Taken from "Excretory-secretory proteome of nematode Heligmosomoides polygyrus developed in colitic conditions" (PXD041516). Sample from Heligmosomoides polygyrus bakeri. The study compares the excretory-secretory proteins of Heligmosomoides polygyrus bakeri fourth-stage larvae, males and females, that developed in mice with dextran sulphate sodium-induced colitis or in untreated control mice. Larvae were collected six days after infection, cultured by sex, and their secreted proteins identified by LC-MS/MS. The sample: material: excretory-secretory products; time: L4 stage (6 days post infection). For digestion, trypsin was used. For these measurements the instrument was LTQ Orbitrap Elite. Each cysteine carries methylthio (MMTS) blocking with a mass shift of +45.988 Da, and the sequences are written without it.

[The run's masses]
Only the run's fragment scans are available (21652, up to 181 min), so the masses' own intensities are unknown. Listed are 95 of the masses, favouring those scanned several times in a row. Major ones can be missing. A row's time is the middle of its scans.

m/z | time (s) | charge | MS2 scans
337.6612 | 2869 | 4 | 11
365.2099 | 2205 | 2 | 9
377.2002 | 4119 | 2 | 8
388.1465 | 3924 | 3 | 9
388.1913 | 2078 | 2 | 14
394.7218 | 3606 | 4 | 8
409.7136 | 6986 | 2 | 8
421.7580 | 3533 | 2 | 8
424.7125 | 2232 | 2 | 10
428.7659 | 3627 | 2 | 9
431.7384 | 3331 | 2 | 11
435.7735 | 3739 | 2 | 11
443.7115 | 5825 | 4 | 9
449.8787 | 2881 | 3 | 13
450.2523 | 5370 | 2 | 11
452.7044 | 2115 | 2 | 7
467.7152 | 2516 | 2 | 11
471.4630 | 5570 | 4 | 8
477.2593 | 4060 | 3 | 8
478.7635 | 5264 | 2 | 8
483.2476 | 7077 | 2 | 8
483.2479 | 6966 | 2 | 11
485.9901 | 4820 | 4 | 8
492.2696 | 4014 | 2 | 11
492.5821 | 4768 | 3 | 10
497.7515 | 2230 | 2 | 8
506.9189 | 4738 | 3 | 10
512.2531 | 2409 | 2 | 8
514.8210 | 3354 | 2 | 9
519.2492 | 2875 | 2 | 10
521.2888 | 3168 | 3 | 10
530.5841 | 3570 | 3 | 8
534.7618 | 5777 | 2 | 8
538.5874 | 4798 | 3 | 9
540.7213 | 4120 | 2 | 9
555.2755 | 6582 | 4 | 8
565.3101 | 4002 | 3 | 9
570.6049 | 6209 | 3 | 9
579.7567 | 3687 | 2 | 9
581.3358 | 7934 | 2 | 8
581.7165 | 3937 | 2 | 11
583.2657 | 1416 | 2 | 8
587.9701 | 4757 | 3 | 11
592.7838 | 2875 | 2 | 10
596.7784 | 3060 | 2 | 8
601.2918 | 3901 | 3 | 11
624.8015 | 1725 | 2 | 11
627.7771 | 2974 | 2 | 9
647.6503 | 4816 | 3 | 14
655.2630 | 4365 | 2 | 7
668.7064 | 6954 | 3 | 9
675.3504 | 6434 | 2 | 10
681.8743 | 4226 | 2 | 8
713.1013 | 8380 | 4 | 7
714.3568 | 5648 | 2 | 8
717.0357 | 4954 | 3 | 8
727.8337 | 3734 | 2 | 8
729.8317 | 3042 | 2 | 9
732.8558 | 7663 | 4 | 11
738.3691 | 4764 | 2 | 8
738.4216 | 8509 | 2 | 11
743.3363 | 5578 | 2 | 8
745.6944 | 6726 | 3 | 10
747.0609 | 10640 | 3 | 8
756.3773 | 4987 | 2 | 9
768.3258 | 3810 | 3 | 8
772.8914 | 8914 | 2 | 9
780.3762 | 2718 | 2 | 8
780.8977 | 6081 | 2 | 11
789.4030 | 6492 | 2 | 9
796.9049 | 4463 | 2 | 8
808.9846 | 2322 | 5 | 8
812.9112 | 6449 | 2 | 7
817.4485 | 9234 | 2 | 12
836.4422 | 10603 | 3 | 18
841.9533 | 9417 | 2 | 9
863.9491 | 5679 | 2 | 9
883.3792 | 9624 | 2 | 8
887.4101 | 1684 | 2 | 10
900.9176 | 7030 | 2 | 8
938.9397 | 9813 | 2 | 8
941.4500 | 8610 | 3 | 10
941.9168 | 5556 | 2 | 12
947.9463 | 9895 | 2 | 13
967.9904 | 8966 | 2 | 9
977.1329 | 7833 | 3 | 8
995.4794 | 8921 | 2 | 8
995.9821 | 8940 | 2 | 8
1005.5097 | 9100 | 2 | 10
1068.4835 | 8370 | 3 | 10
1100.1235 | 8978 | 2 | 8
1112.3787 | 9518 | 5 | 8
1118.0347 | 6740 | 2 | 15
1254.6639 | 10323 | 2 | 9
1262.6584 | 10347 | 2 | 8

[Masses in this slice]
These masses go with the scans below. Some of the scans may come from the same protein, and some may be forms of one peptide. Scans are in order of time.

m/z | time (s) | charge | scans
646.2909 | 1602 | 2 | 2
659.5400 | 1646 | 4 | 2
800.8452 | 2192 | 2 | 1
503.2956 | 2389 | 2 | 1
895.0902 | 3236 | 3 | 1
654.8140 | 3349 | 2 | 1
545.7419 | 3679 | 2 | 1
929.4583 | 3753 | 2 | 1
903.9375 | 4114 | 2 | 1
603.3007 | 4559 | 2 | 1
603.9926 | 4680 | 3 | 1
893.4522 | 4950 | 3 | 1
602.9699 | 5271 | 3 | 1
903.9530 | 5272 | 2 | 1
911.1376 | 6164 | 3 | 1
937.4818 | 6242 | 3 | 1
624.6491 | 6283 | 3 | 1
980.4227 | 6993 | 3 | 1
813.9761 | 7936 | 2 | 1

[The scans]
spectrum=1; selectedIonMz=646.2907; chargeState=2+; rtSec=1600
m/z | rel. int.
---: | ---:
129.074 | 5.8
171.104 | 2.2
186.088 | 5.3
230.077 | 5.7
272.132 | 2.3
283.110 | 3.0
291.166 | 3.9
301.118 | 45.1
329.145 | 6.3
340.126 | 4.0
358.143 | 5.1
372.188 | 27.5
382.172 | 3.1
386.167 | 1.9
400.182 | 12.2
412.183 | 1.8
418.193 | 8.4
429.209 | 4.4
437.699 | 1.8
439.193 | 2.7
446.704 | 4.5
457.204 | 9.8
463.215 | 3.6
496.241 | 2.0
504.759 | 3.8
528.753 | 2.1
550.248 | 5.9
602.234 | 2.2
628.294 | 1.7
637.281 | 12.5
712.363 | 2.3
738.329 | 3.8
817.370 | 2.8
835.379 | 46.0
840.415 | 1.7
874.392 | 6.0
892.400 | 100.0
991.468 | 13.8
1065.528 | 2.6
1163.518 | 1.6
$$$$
Suggested sequence: AGGDVGPTSSGDGSK (99%)
From: HintN domain-containing protein (HPBE_LOCUS675, A0A183F3D2)
Peaks accounted for: b3 186.088; int. GGD 230.077; y3 291.166; b4 301.118; int. GGDV 329.145; a5 372.188; b5-18 382.172; b5 400.182; y9^2 418.193; a6 429.209; y10-18^2 437.699; b6-18 439.193; y10^2 446.704; b6 457.204; y5 463.215; y11^2 496.241; y6 550.248; y7 637.281; y8 738.329; y9-18 817.370; y9 835.379; y10-18 874.392; y10 892.400; y11 991.468; y13 1163.518

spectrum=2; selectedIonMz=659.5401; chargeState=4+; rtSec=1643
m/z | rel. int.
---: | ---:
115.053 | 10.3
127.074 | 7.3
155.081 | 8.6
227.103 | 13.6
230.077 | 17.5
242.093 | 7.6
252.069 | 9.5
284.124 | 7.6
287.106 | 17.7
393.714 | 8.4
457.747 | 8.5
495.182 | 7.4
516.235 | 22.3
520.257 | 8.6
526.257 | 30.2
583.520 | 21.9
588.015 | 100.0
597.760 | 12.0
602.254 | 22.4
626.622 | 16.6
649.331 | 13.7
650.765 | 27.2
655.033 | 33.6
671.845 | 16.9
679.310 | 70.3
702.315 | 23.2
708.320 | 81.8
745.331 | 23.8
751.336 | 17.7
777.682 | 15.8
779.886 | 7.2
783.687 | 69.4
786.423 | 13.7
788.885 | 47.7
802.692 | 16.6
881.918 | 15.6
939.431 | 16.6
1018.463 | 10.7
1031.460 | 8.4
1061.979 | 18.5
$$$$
Suggested sequence: GGDGPESGTDGEPHGGQGEGANSQRPGK (90%)
From: HintN domain-containing protein (HPBE_LOCUS675, A0A183F3D2)
Peaks accounted for: int. GP 155.081; int. PE 227.103; b3 230.077; int. GPE 284.124; y7^2 393.714; y9^2 457.747; b6-18 495.182; y16^3 526.257; y19^3 626.622; precursor-18^4 655.033; y21^3 679.310; y22^3 708.320; y23^3 751.336; y24^3 783.687; y7 786.423; y16^2 788.885; y25^3 802.692; y18^2 881.918; y19^2 939.431; y21^2 1018.463; y22^2 1061.979

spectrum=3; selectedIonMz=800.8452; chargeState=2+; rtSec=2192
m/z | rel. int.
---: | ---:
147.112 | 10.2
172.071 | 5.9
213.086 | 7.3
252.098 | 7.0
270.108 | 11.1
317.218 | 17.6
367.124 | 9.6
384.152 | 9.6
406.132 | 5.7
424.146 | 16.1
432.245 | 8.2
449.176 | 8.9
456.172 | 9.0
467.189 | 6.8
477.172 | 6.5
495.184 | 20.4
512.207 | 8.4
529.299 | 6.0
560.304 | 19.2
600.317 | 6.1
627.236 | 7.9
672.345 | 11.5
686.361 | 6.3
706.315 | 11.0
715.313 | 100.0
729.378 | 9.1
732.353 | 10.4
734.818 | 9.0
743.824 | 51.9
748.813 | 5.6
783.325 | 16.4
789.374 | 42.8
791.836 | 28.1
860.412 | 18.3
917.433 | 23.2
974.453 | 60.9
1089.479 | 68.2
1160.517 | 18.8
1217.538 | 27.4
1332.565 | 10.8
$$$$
Suggested sequence: NGPDGADGGAGGDGADGLK (99%)
From: HintN domain-containing protein (HPBE_LOCUS675, A0A183F3D2)
Peaks accounted for: y1 147.112; b2 172.071; int. PD 213.086; b3-17 252.098; int. GPD 270.108; y3 317.218; b4-17 367.124; b4 384.152; b5-17 424.146; y4 432.245; int. PDGAD 456.172; b6-17 495.184; b6 512.207; y6 560.304; b7 627.236; y17^2 715.313; y8 732.353; y18-18^2 734.818; y18^2 743.824; y9 789.374; precursor-18^2 791.836; y10 860.412; y11 917.433; y12 974.453; y13 1089.479; y14 1160.517; y15 1217.538; y16 1332.565

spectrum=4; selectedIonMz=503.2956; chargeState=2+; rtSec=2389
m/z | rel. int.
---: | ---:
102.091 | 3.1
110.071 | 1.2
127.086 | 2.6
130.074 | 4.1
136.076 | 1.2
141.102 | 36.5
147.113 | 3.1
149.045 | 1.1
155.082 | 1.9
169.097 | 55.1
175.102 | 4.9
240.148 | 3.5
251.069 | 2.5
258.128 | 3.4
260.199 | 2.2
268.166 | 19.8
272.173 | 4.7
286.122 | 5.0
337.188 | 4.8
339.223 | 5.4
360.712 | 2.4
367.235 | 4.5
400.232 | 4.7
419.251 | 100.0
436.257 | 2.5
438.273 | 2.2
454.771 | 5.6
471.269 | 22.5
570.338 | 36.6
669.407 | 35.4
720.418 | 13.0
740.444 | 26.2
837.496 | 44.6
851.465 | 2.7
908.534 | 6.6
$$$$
Suggested sequence: PAPAVVAQPR (99%)
From: HintN domain-containing protein (HPBE_LOCUS675, A0A183F3D2)
Peaks accounted for: a2 141.102; b2 169.097; int. PAV 268.166; y2 272.173; b4 337.188; int. PAVV 367.235; y3 400.232; y8^2 419.251; b5 436.257; int. PAVVA 438.273; y9^2 454.771; y4 471.269; y5 570.338; y6 669.407; y7 740.444; y8 837.496; y9 908.534

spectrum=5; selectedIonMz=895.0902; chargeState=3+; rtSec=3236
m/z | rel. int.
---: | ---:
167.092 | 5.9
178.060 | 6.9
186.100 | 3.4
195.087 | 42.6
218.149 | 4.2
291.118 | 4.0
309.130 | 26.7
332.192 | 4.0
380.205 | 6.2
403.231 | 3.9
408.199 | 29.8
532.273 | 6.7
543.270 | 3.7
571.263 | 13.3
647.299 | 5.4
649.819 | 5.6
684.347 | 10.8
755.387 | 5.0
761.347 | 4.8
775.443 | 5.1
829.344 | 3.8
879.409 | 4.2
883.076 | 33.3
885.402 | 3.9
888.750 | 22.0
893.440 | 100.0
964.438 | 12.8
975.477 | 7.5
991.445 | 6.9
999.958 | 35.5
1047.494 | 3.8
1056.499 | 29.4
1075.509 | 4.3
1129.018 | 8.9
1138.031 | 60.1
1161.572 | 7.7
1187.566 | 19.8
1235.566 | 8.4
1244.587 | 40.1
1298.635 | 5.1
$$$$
Suggested sequence: GHNVYIANSNQGEHSVNTIDEANAK selected as M+1 (99%)
From: PAZ domain-containing protein (HPBE_LOCUS14784, A0A183G0Y0)
Peaks accounted for: a2 167.092; b2 195.087; y2 218.149; b3-18 291.118; b3 309.130; y3 332.192; a4 380.205; y4 403.231; b4 408.199; y5 532.273; a5 543.270; b5 571.263; y6 647.299; y12^2 649.819; b6 684.347; b7 755.387; b14^2 761.347; precursor-18^3 888.750; y18^2 964.438; y9 975.477; y19-17^2 991.445; y19^2 999.958; y20-18^2 1047.494; y20^2 1056.499; y21-18^2 1129.018; y21^2 1138.031; y11 1161.572; y22^2 1187.566; y23^2 1244.587; y12 1298.635

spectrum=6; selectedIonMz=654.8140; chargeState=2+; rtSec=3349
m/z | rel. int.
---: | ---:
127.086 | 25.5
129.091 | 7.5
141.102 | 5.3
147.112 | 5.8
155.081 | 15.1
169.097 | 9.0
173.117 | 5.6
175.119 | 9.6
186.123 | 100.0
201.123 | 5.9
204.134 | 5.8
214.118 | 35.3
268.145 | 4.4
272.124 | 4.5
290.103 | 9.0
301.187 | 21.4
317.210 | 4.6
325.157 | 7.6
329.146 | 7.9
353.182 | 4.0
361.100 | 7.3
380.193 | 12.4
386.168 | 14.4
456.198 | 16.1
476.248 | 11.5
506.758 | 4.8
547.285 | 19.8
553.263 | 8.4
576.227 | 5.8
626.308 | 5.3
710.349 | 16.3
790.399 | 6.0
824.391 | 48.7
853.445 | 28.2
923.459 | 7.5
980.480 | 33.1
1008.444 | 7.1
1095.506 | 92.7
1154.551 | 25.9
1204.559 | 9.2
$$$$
Suggested sequence: NVDGVNYASVDR (99%)
From: cathepsin X (HPBE_LOCUS6195, A0A183FHF3)
Peaks accounted for: y1 175.119; a2 186.123; b2 214.118; int. VDG 272.124; b3 329.146; b4 386.168; y4 476.248; y5 547.285; y6 710.349; y7 824.391; y8 923.459; y9 980.480; y10 1095.506

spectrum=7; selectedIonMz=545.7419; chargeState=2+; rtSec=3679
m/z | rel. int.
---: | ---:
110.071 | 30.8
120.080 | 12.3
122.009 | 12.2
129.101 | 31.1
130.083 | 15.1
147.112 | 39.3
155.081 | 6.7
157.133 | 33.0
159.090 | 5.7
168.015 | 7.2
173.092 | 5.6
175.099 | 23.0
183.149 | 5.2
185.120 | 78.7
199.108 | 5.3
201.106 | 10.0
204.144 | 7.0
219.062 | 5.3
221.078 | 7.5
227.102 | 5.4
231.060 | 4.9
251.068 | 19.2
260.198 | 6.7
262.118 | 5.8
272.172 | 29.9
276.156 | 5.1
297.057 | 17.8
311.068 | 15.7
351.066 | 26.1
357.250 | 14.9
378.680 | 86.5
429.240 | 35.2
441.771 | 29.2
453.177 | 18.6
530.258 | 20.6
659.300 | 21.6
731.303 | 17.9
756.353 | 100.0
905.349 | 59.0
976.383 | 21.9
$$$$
Suggested sequence: LACPEEEPR selected as M+1 (99%)
From: Fibronectin type III domain protein (A0A183FLC4)
Peaks accounted for: a2 157.133; int. PE-28 199.108; int. PE 227.102; y2 272.172; y6^2 378.680; y7^2 453.177; y4 530.258; y5 659.300; y6 756.353; y7 905.349; y8 976.383

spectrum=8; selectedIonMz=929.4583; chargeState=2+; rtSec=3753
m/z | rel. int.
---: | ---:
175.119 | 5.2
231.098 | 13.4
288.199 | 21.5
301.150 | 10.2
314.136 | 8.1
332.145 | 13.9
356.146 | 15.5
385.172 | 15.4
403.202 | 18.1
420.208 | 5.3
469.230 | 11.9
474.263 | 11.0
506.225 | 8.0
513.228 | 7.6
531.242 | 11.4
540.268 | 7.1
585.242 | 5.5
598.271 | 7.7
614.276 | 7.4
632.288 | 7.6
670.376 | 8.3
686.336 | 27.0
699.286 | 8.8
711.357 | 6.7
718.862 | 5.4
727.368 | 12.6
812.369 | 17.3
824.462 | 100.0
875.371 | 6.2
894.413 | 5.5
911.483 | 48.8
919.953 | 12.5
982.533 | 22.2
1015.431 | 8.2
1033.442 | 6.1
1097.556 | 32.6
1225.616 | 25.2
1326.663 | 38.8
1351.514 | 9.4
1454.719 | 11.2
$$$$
Suggested sequence: TETAQTQDASPGPVADLR selected as M+1 (99%)
From: Fibronectin type III domain protein (A0A183FLC4)
Peaks accounted for: y1 175.119; b2 231.098; y2 288.199; int. TAQ 301.150; b3-18 314.136; b3 332.145; b4-18 385.172; y4 474.263; b5-18 513.228; b5 531.242; b6-18 614.276; b6 632.288; y14-18^2 718.862; y8 824.462; b8 875.371; precursor-18^2 919.953; y10 982.533; b10-18 1015.431; b10 1033.442; y11 1097.556; y12 1225.616; y13 1326.663; y14 1454.719

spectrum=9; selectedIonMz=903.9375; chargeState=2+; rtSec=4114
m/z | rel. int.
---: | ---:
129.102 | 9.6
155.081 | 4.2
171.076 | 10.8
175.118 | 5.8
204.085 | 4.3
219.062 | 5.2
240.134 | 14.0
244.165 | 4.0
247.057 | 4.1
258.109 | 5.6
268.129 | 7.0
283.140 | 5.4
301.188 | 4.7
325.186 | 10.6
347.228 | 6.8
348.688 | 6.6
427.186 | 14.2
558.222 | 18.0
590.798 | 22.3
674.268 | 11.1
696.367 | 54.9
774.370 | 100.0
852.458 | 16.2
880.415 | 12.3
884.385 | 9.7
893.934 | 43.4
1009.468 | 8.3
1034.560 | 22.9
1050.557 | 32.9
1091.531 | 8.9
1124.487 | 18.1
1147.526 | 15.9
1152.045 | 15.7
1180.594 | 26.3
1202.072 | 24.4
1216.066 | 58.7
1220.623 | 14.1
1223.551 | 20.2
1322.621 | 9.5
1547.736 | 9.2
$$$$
Suggested sequence: EKPQVVDEGEGEFSVR selected as M+2 (90%)
From: Fibronectin type III domain protein (A0A183FLC4)
Peaks accounted for: y1 175.118; b2-18 240.134; int. PQV 325.186; y14^2 774.370; y8 880.415; precursor-18^2 893.934; y9 1009.468; y10 1124.487; y11 1223.551; y12 1322.621; y14 1547.736

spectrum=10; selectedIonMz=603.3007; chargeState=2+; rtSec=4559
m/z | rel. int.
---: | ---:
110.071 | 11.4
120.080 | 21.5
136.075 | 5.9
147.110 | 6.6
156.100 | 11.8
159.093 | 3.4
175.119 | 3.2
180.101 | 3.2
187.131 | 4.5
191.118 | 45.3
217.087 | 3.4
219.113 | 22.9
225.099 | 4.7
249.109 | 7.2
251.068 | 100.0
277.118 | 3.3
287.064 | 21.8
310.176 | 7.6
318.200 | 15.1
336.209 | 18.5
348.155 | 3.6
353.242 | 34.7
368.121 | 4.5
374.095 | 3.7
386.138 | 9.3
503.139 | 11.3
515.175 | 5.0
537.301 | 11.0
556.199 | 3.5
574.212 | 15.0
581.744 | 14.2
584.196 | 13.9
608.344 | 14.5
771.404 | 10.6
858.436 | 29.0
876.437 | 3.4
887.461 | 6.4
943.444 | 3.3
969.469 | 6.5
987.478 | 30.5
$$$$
Suggested sequence: AFESYAGGIYK (90%)
From: cathepsin X (HPBE_LOCUS6195, A0A183FHF3)
Peaks accounted for: F immonium 120.080; Y immonium 136.075; y1 147.110; a2 191.118; b2 219.113; y2 310.176; b3 348.155; y5 537.301; y6 608.344; y7 771.404; y8 858.436; y9-18 969.469; y9 987.478

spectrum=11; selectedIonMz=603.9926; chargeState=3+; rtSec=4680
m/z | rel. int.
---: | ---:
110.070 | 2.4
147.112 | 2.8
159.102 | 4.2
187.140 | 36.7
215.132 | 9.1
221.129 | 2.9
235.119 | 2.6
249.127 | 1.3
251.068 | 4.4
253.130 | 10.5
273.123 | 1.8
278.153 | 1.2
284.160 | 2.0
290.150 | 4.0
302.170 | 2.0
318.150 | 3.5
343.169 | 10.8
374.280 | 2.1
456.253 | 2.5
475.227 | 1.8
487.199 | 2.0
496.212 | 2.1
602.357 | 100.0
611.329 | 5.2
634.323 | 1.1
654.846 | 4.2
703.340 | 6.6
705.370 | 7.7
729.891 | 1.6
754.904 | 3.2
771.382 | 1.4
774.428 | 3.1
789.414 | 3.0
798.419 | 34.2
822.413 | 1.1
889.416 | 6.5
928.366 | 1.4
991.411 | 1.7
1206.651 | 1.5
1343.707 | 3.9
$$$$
Suggested sequence: TISVTSPNHVITGLHPH (90%)
From: Fibronectin type III domain protein (A0A183FLC4)
Peaks accounted for: H immonium 110.070; y2-18 235.119; y2 253.130; b3-18 284.160; b3 302.170; y11^2 611.329; y12^2 654.846; y13^2 705.370; y14^2 754.904; y7 774.428; y15-18^2 789.414; y15^2 798.419

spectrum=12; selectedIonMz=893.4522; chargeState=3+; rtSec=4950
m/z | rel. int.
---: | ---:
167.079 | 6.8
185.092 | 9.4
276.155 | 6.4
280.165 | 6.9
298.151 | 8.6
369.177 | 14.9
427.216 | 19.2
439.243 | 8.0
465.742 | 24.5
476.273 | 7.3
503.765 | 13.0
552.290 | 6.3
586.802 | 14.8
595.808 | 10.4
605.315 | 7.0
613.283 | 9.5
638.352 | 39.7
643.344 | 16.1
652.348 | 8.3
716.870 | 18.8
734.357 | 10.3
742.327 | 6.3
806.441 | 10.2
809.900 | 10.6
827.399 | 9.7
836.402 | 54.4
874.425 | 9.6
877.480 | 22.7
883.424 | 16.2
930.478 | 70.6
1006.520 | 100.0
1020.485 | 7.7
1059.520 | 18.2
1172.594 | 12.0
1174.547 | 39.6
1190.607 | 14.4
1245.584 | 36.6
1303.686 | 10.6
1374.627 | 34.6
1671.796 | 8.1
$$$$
Suggested sequence: KPSEPVPAAEPSIEADEPVEETVEK selected as M+1 (90%)
From: AT hook domain-containing protein (HPBE_LOCUS7596, A0A183FKD7)
Peaks accounted for: int. PS 185.092; y2 276.155; int. PAAE 369.177; int. EPSI 427.216; b9^2 439.243; y8^2 465.742; y4 476.273; b10^2 503.765; b11^2 552.290; b12-18^2 586.802; b12^2 595.808; y5 605.315; int. PSIEAD 613.283; b6 638.352; b13-18^2 643.344; b13^2 652.348; b14^2 716.870; y6 734.357; b8 806.441; b16^2 809.900; y15-18^2 827.399; y15^2 836.402; b17^2 874.425; b9 877.480; y8 930.478; b10 1006.520; y19^2 1020.485; y9 1059.520; b12-18 1172.594; y10 1174.547; b12 1190.607; y11 1245.584; b13 1303.686; y12 1374.627; y15 1671.796

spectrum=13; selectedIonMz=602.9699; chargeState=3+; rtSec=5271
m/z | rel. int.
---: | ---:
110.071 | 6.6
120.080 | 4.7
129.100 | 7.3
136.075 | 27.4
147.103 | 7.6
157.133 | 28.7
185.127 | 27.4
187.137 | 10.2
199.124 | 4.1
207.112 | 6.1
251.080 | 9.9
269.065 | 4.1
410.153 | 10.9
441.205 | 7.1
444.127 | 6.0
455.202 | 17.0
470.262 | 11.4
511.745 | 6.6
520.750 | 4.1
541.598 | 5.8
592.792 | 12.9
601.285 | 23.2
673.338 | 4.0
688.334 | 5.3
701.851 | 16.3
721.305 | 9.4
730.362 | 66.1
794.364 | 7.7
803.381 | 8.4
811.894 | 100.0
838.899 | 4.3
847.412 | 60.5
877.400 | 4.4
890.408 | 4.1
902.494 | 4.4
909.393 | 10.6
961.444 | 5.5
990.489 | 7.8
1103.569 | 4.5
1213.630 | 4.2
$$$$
Suggested sequence: IAYGGNQILRPVDNCK (99%)
From: PAZ domain-containing protein (HPBE_LOCUS14784, A0A183G0Y0)
Peaks accounted for: Y immonium 136.075; a2 157.133; b2 185.127; y3 410.153; y14^3 541.598; y11^2 673.338; y12^2 701.851; y6 721.305; y13^2 730.362; y14-17^2 803.381; y14^2 811.894; y15-17^2 838.899; y15^2 847.412; y7 877.400; y8 990.489; y9 1103.569; y10-18 1213.630

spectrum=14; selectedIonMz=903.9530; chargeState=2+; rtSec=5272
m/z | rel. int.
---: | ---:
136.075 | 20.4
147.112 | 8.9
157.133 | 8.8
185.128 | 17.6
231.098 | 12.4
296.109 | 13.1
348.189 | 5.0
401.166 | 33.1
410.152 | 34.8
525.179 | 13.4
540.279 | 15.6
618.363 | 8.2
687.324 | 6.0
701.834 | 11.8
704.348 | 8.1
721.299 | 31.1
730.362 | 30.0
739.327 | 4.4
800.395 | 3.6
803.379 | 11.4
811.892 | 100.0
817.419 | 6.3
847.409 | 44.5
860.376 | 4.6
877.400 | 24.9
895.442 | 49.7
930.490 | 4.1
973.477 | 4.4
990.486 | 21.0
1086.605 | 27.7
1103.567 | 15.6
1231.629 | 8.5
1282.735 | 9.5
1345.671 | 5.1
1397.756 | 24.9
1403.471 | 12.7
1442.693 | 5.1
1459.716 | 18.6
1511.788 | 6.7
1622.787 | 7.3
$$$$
Same neutral mass as scan 13, in a different charge state and at about the same time. The peaks in common include that scan's y3, y6, y7, y8, y9, y13^2, y14^2 and y15^2.
Suggested sequence: IAYGGNQILRPVDNCK (99%)
From: PAZ domain-containing protein (HPBE_LOCUS14784, A0A183G0Y0)
Peaks accounted for: Y immonium 136.075; y1 147.112; a2 157.133; b2 185.128; y2 296.109; b3 348.189; y3 410.152; y4 525.179; y6 721.299; y13^2 730.362; b8-17 800.395; y14-17^2 803.379; y14^2 811.892; b8 817.419; y15^2 847.409; y7-17 860.376; y7 877.400; precursor-17^2 895.442; y8 990.486; b10 1086.605; y9 1103.567; y10 1231.629; b12 1282.735; y11 1345.671; b13 1397.756; y13-17 1442.693; y13 1459.716; b14 1511.788; y14 1622.787

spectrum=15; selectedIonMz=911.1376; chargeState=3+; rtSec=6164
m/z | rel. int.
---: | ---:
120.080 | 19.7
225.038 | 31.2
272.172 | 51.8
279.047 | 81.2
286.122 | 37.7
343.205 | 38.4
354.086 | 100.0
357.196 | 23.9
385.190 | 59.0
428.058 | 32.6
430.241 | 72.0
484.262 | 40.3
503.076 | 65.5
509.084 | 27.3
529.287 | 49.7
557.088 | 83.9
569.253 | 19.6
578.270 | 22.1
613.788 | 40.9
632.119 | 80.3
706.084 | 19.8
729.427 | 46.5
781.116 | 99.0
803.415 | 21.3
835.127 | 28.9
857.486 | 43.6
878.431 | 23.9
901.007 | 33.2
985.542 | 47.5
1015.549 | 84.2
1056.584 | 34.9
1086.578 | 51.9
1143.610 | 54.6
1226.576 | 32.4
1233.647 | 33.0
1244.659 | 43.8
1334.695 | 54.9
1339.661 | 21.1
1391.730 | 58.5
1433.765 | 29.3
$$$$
Suggested sequence: AVNSAGSGPASQQAIFTSAQQSLVSAPR selected as M+1 (90%)
From: Fibronectin type III domain protein (A0A183FLC4)
Peaks accounted for: F immonium 120.080; y2 272.172; y3 343.205; y4 430.241; y7 729.427; y8 857.486; y9 985.542; y10 1056.584; y11 1143.610; b14 1226.576; y12 1244.659; b15 1339.661; y13 1391.730

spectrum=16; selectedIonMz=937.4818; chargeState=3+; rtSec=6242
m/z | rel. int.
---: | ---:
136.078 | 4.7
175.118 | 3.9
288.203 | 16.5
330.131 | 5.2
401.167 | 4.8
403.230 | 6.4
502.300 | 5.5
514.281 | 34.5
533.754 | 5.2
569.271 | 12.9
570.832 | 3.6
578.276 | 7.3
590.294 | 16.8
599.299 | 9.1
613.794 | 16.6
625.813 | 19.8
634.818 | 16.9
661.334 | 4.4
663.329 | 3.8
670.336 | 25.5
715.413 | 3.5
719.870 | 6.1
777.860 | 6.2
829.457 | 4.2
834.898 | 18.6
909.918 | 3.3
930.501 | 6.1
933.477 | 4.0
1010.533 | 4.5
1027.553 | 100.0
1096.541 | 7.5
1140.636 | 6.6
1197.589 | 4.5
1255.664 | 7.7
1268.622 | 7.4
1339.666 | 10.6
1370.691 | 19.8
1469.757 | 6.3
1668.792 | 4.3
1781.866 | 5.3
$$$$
Suggested sequence: IPAHPSQTTYTAAVDDLPTNNVVDLR selected as M+2 (99%)
From: Fibronectin type III domain protein (A0A183FLC4)
Peaks accounted for: Y immonium 136.078; y1 175.118; y2 288.203; int. VDD 330.131; int. AVDD 401.167; y3 403.230; y4 502.300; y9^2 514.281; b11-18^2 590.294; b11^2 599.299; b12-18^2 625.813; b12^2 634.818; b13-18^2 661.334; b13^2 670.336; y6 715.413; b14^2 719.870; y7 829.457; b16^2 834.898; y8 930.501; b9 933.477; y9-17 1010.533; y9 1027.553; b10 1096.541; y10 1140.636; b11 1197.589; y11 1255.664; b12 1268.622; b13 1339.666; y12 1370.691; y13 1469.757; b16 1668.792; b17 1781.866

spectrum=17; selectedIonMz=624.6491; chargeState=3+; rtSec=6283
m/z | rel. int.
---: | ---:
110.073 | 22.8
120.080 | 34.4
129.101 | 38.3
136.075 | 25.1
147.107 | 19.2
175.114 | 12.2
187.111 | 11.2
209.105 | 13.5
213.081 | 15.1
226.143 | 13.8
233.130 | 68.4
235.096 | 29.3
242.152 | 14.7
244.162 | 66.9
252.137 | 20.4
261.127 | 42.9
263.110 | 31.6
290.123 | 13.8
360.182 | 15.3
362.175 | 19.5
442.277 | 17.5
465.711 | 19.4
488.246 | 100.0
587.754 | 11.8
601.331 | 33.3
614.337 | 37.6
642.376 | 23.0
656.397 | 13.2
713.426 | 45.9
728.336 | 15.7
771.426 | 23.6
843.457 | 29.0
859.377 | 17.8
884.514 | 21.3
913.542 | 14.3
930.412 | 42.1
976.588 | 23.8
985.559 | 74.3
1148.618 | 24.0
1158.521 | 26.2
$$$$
Suggested sequence: AQHYEVMAVELLPESR (90%)
From: Fibronectin type III domain protein (A0A183FLC4)
Peaks accounted for: H immonium 110.073; Y immonium 136.075; b8^2 465.711; y4 488.246; y5 601.331; b6 728.336; y7 843.457; b7 859.377; b8 930.412; b10 1158.521

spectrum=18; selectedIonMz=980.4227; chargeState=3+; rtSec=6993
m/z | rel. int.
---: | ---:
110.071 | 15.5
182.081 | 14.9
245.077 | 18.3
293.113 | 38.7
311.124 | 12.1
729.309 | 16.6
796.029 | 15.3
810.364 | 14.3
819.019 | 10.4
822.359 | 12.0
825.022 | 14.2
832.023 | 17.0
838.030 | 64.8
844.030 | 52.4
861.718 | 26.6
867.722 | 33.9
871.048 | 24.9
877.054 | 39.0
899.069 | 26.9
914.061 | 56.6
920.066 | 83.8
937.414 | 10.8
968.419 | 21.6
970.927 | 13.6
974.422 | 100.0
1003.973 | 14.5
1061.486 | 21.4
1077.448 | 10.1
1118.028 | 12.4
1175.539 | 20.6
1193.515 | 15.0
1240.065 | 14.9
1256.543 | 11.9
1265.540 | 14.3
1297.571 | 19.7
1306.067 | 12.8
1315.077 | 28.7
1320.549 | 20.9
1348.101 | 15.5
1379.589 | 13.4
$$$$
Suggested sequence: EDTDEDIDHIISVHGWGVDHDSGVEY (99%)
From: cathepsin X (HPBE_LOCUS6195, A0A183FHF3)
Peaks accounted for: H immonium 110.071; y1 182.081; b2 245.077; y2-18 293.113; y2 311.124; y13^2 729.309; b14^2 810.364; y15^2 822.359; y24^3 899.069; y25^3 937.414; precursor-18^3 974.422; y18^2 1003.973; y19^2 1061.486; y10 1077.448; y20^2 1118.028; y21^2 1175.539; b21^2 1193.515; y22^2 1240.065; b23-18^2 1256.543; b23^2 1265.540; y23^2 1297.571; b24-18^2 1306.067; b24^2 1315.077; y12 1320.549; y24^2 1348.101; b25^2 1379.589

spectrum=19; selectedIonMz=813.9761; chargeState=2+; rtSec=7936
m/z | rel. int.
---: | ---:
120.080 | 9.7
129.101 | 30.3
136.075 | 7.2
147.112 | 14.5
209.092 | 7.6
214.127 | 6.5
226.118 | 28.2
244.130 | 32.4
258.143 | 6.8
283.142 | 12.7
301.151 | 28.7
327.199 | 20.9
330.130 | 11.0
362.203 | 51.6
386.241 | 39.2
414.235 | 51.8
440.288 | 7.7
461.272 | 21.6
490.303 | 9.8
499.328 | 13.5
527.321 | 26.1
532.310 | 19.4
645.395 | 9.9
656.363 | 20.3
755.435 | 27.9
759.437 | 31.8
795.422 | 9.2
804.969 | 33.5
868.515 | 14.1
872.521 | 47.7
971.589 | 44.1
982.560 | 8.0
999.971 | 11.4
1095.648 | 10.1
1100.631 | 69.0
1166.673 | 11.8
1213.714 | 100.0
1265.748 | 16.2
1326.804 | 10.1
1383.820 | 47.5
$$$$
Suggested sequence: DKGILEVLNLAVSQK (99%)
From: PAZ domain-containing protein (HPBE_LOCUS14784, A0A183G0Y0)
Peaks accounted for: y1-18 129.101; y1 147.112; b2-18 226.118; b2 244.130; y2-17 258.143; b3-18 283.142; b3 301.151; y3 362.203; a4 386.241; b4 414.235; int. VLNL 440.288; y4 461.272; a5 499.328; b5 527.321; y5 532.310; y6 645.395; b6 656.363; b7 755.435; y7 759.437; precursor-18^2 804.969; b8 868.515; y8 872.521; y9 971.589; b9 982.560; b10 1095.648; y10 1100.631; b11 1166.673; y11 1213.714; b12 1265.748; y12 1326.804; y13 1383.820

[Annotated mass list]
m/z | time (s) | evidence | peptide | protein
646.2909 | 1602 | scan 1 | AGGDVGPTSSGDGSK | HintN domain-containing protein (A0A183F3D2)
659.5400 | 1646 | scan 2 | GGDGPESGTDGEPHGGQGEGANSQRPGK | HintN domain-containing protein (A0A183F3D2)
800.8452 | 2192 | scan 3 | NGPDGADGGAGGDGADGLK | HintN domain-containing protein (A0A183F3D2)
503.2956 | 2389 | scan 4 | PAPAVVAQPR | HintN domain-containing protein (A0A183F3D2)
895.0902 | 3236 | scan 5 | GHNVYIANSNQGEHSVNTIDEANAK selected as M+1 | PAZ domain-containing protein (A0A183G0Y0)
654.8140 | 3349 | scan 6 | NVDGVNYASVDR | cathepsin X (A0A183FHF3)
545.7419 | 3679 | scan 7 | LACPEEEPR selected as M+1 | Fibronectin type III domain protein (A0A183FLC4)
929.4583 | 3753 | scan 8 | TETAQTQDASPGPVADLR selected as M+1 | Fibronectin type III domain protein (A0A183FLC4)
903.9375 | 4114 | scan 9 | EKPQVVDEGEGEFSVR selected as M+2 | Fibronectin type III domain protein (A0A183FLC4)
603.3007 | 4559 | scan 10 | AFESYAGGIYK | cathepsin X (A0A183FHF3)
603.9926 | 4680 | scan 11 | TISVTSPNHVITGLHPH | Fibronectin type III domain protein (A0A183FLC4)
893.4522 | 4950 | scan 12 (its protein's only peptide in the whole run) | KPSEPVPAAEPSIEADEPVEETVEK selected as M+1 | AT hook domain-containing protein (A0A183FKD7) (rests on one peptide)
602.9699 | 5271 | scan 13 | IAYGGNQILRPVDNCK | PAZ domain-containing protein (A0A183G0Y0)
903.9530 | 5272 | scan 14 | IAYGGNQILRPVDNCK | PAZ domain-containing protein (A0A183G0Y0)
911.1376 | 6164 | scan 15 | AVNSAGSGPASQQAIFTSAQQSLVSAPR selected as M+1 | Fibronectin type III domain protein (A0A183FLC4)
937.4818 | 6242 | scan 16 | IPAHPSQTTYTAAVDDLPTNNVVDLR selected as M+2 | Fibronectin type III domain protein (A0A183FLC4)
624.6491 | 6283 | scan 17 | AQHYEVMAVELLPESR | Fibronectin type III domain protein (A0A183FLC4)
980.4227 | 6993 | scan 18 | EDTDEDIDHIISVHGWGVDHDSGVEY | cathepsin X (A0A183FHF3)
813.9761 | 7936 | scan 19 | DKGILEVLNLAVSQK | PAZ domain-containing protein (A0A183G0Y0)

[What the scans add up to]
- Scans 1, 2, 3 and 4: 4 peptides of HintN domain-containing protein (HPBE_LOCUS675, A0A183F3D2). These scans cover residues 234-261, 402-416, 437-455 and 630-639 of its 756 residues.
- Scans 5, 13, 14 and 19: 3 peptides of PAZ domain-containing protein (HPBE_LOCUS14784, A0A183G0Y0). These scans cover residues 203-217, 484-499 and 897-921 of its 935 residues.
- Scans 6, 10 and 18: 3 peptides of cathepsin X (HPBE_LOCUS6195, A0A183FHF3). These scans cover residues 43-54 and 194-230 of its 267 residues.
- Scans 7, 8, 9, 11, 15, 16 and 17: 7 peptides of Fibronectin type III domain protein (A0A183FLC4). These scans cover residues 221-236, 293-308, 809-836, 1214-1231, 1278-1294, 1686-1711 and 1883-1891 of its 3819 residues.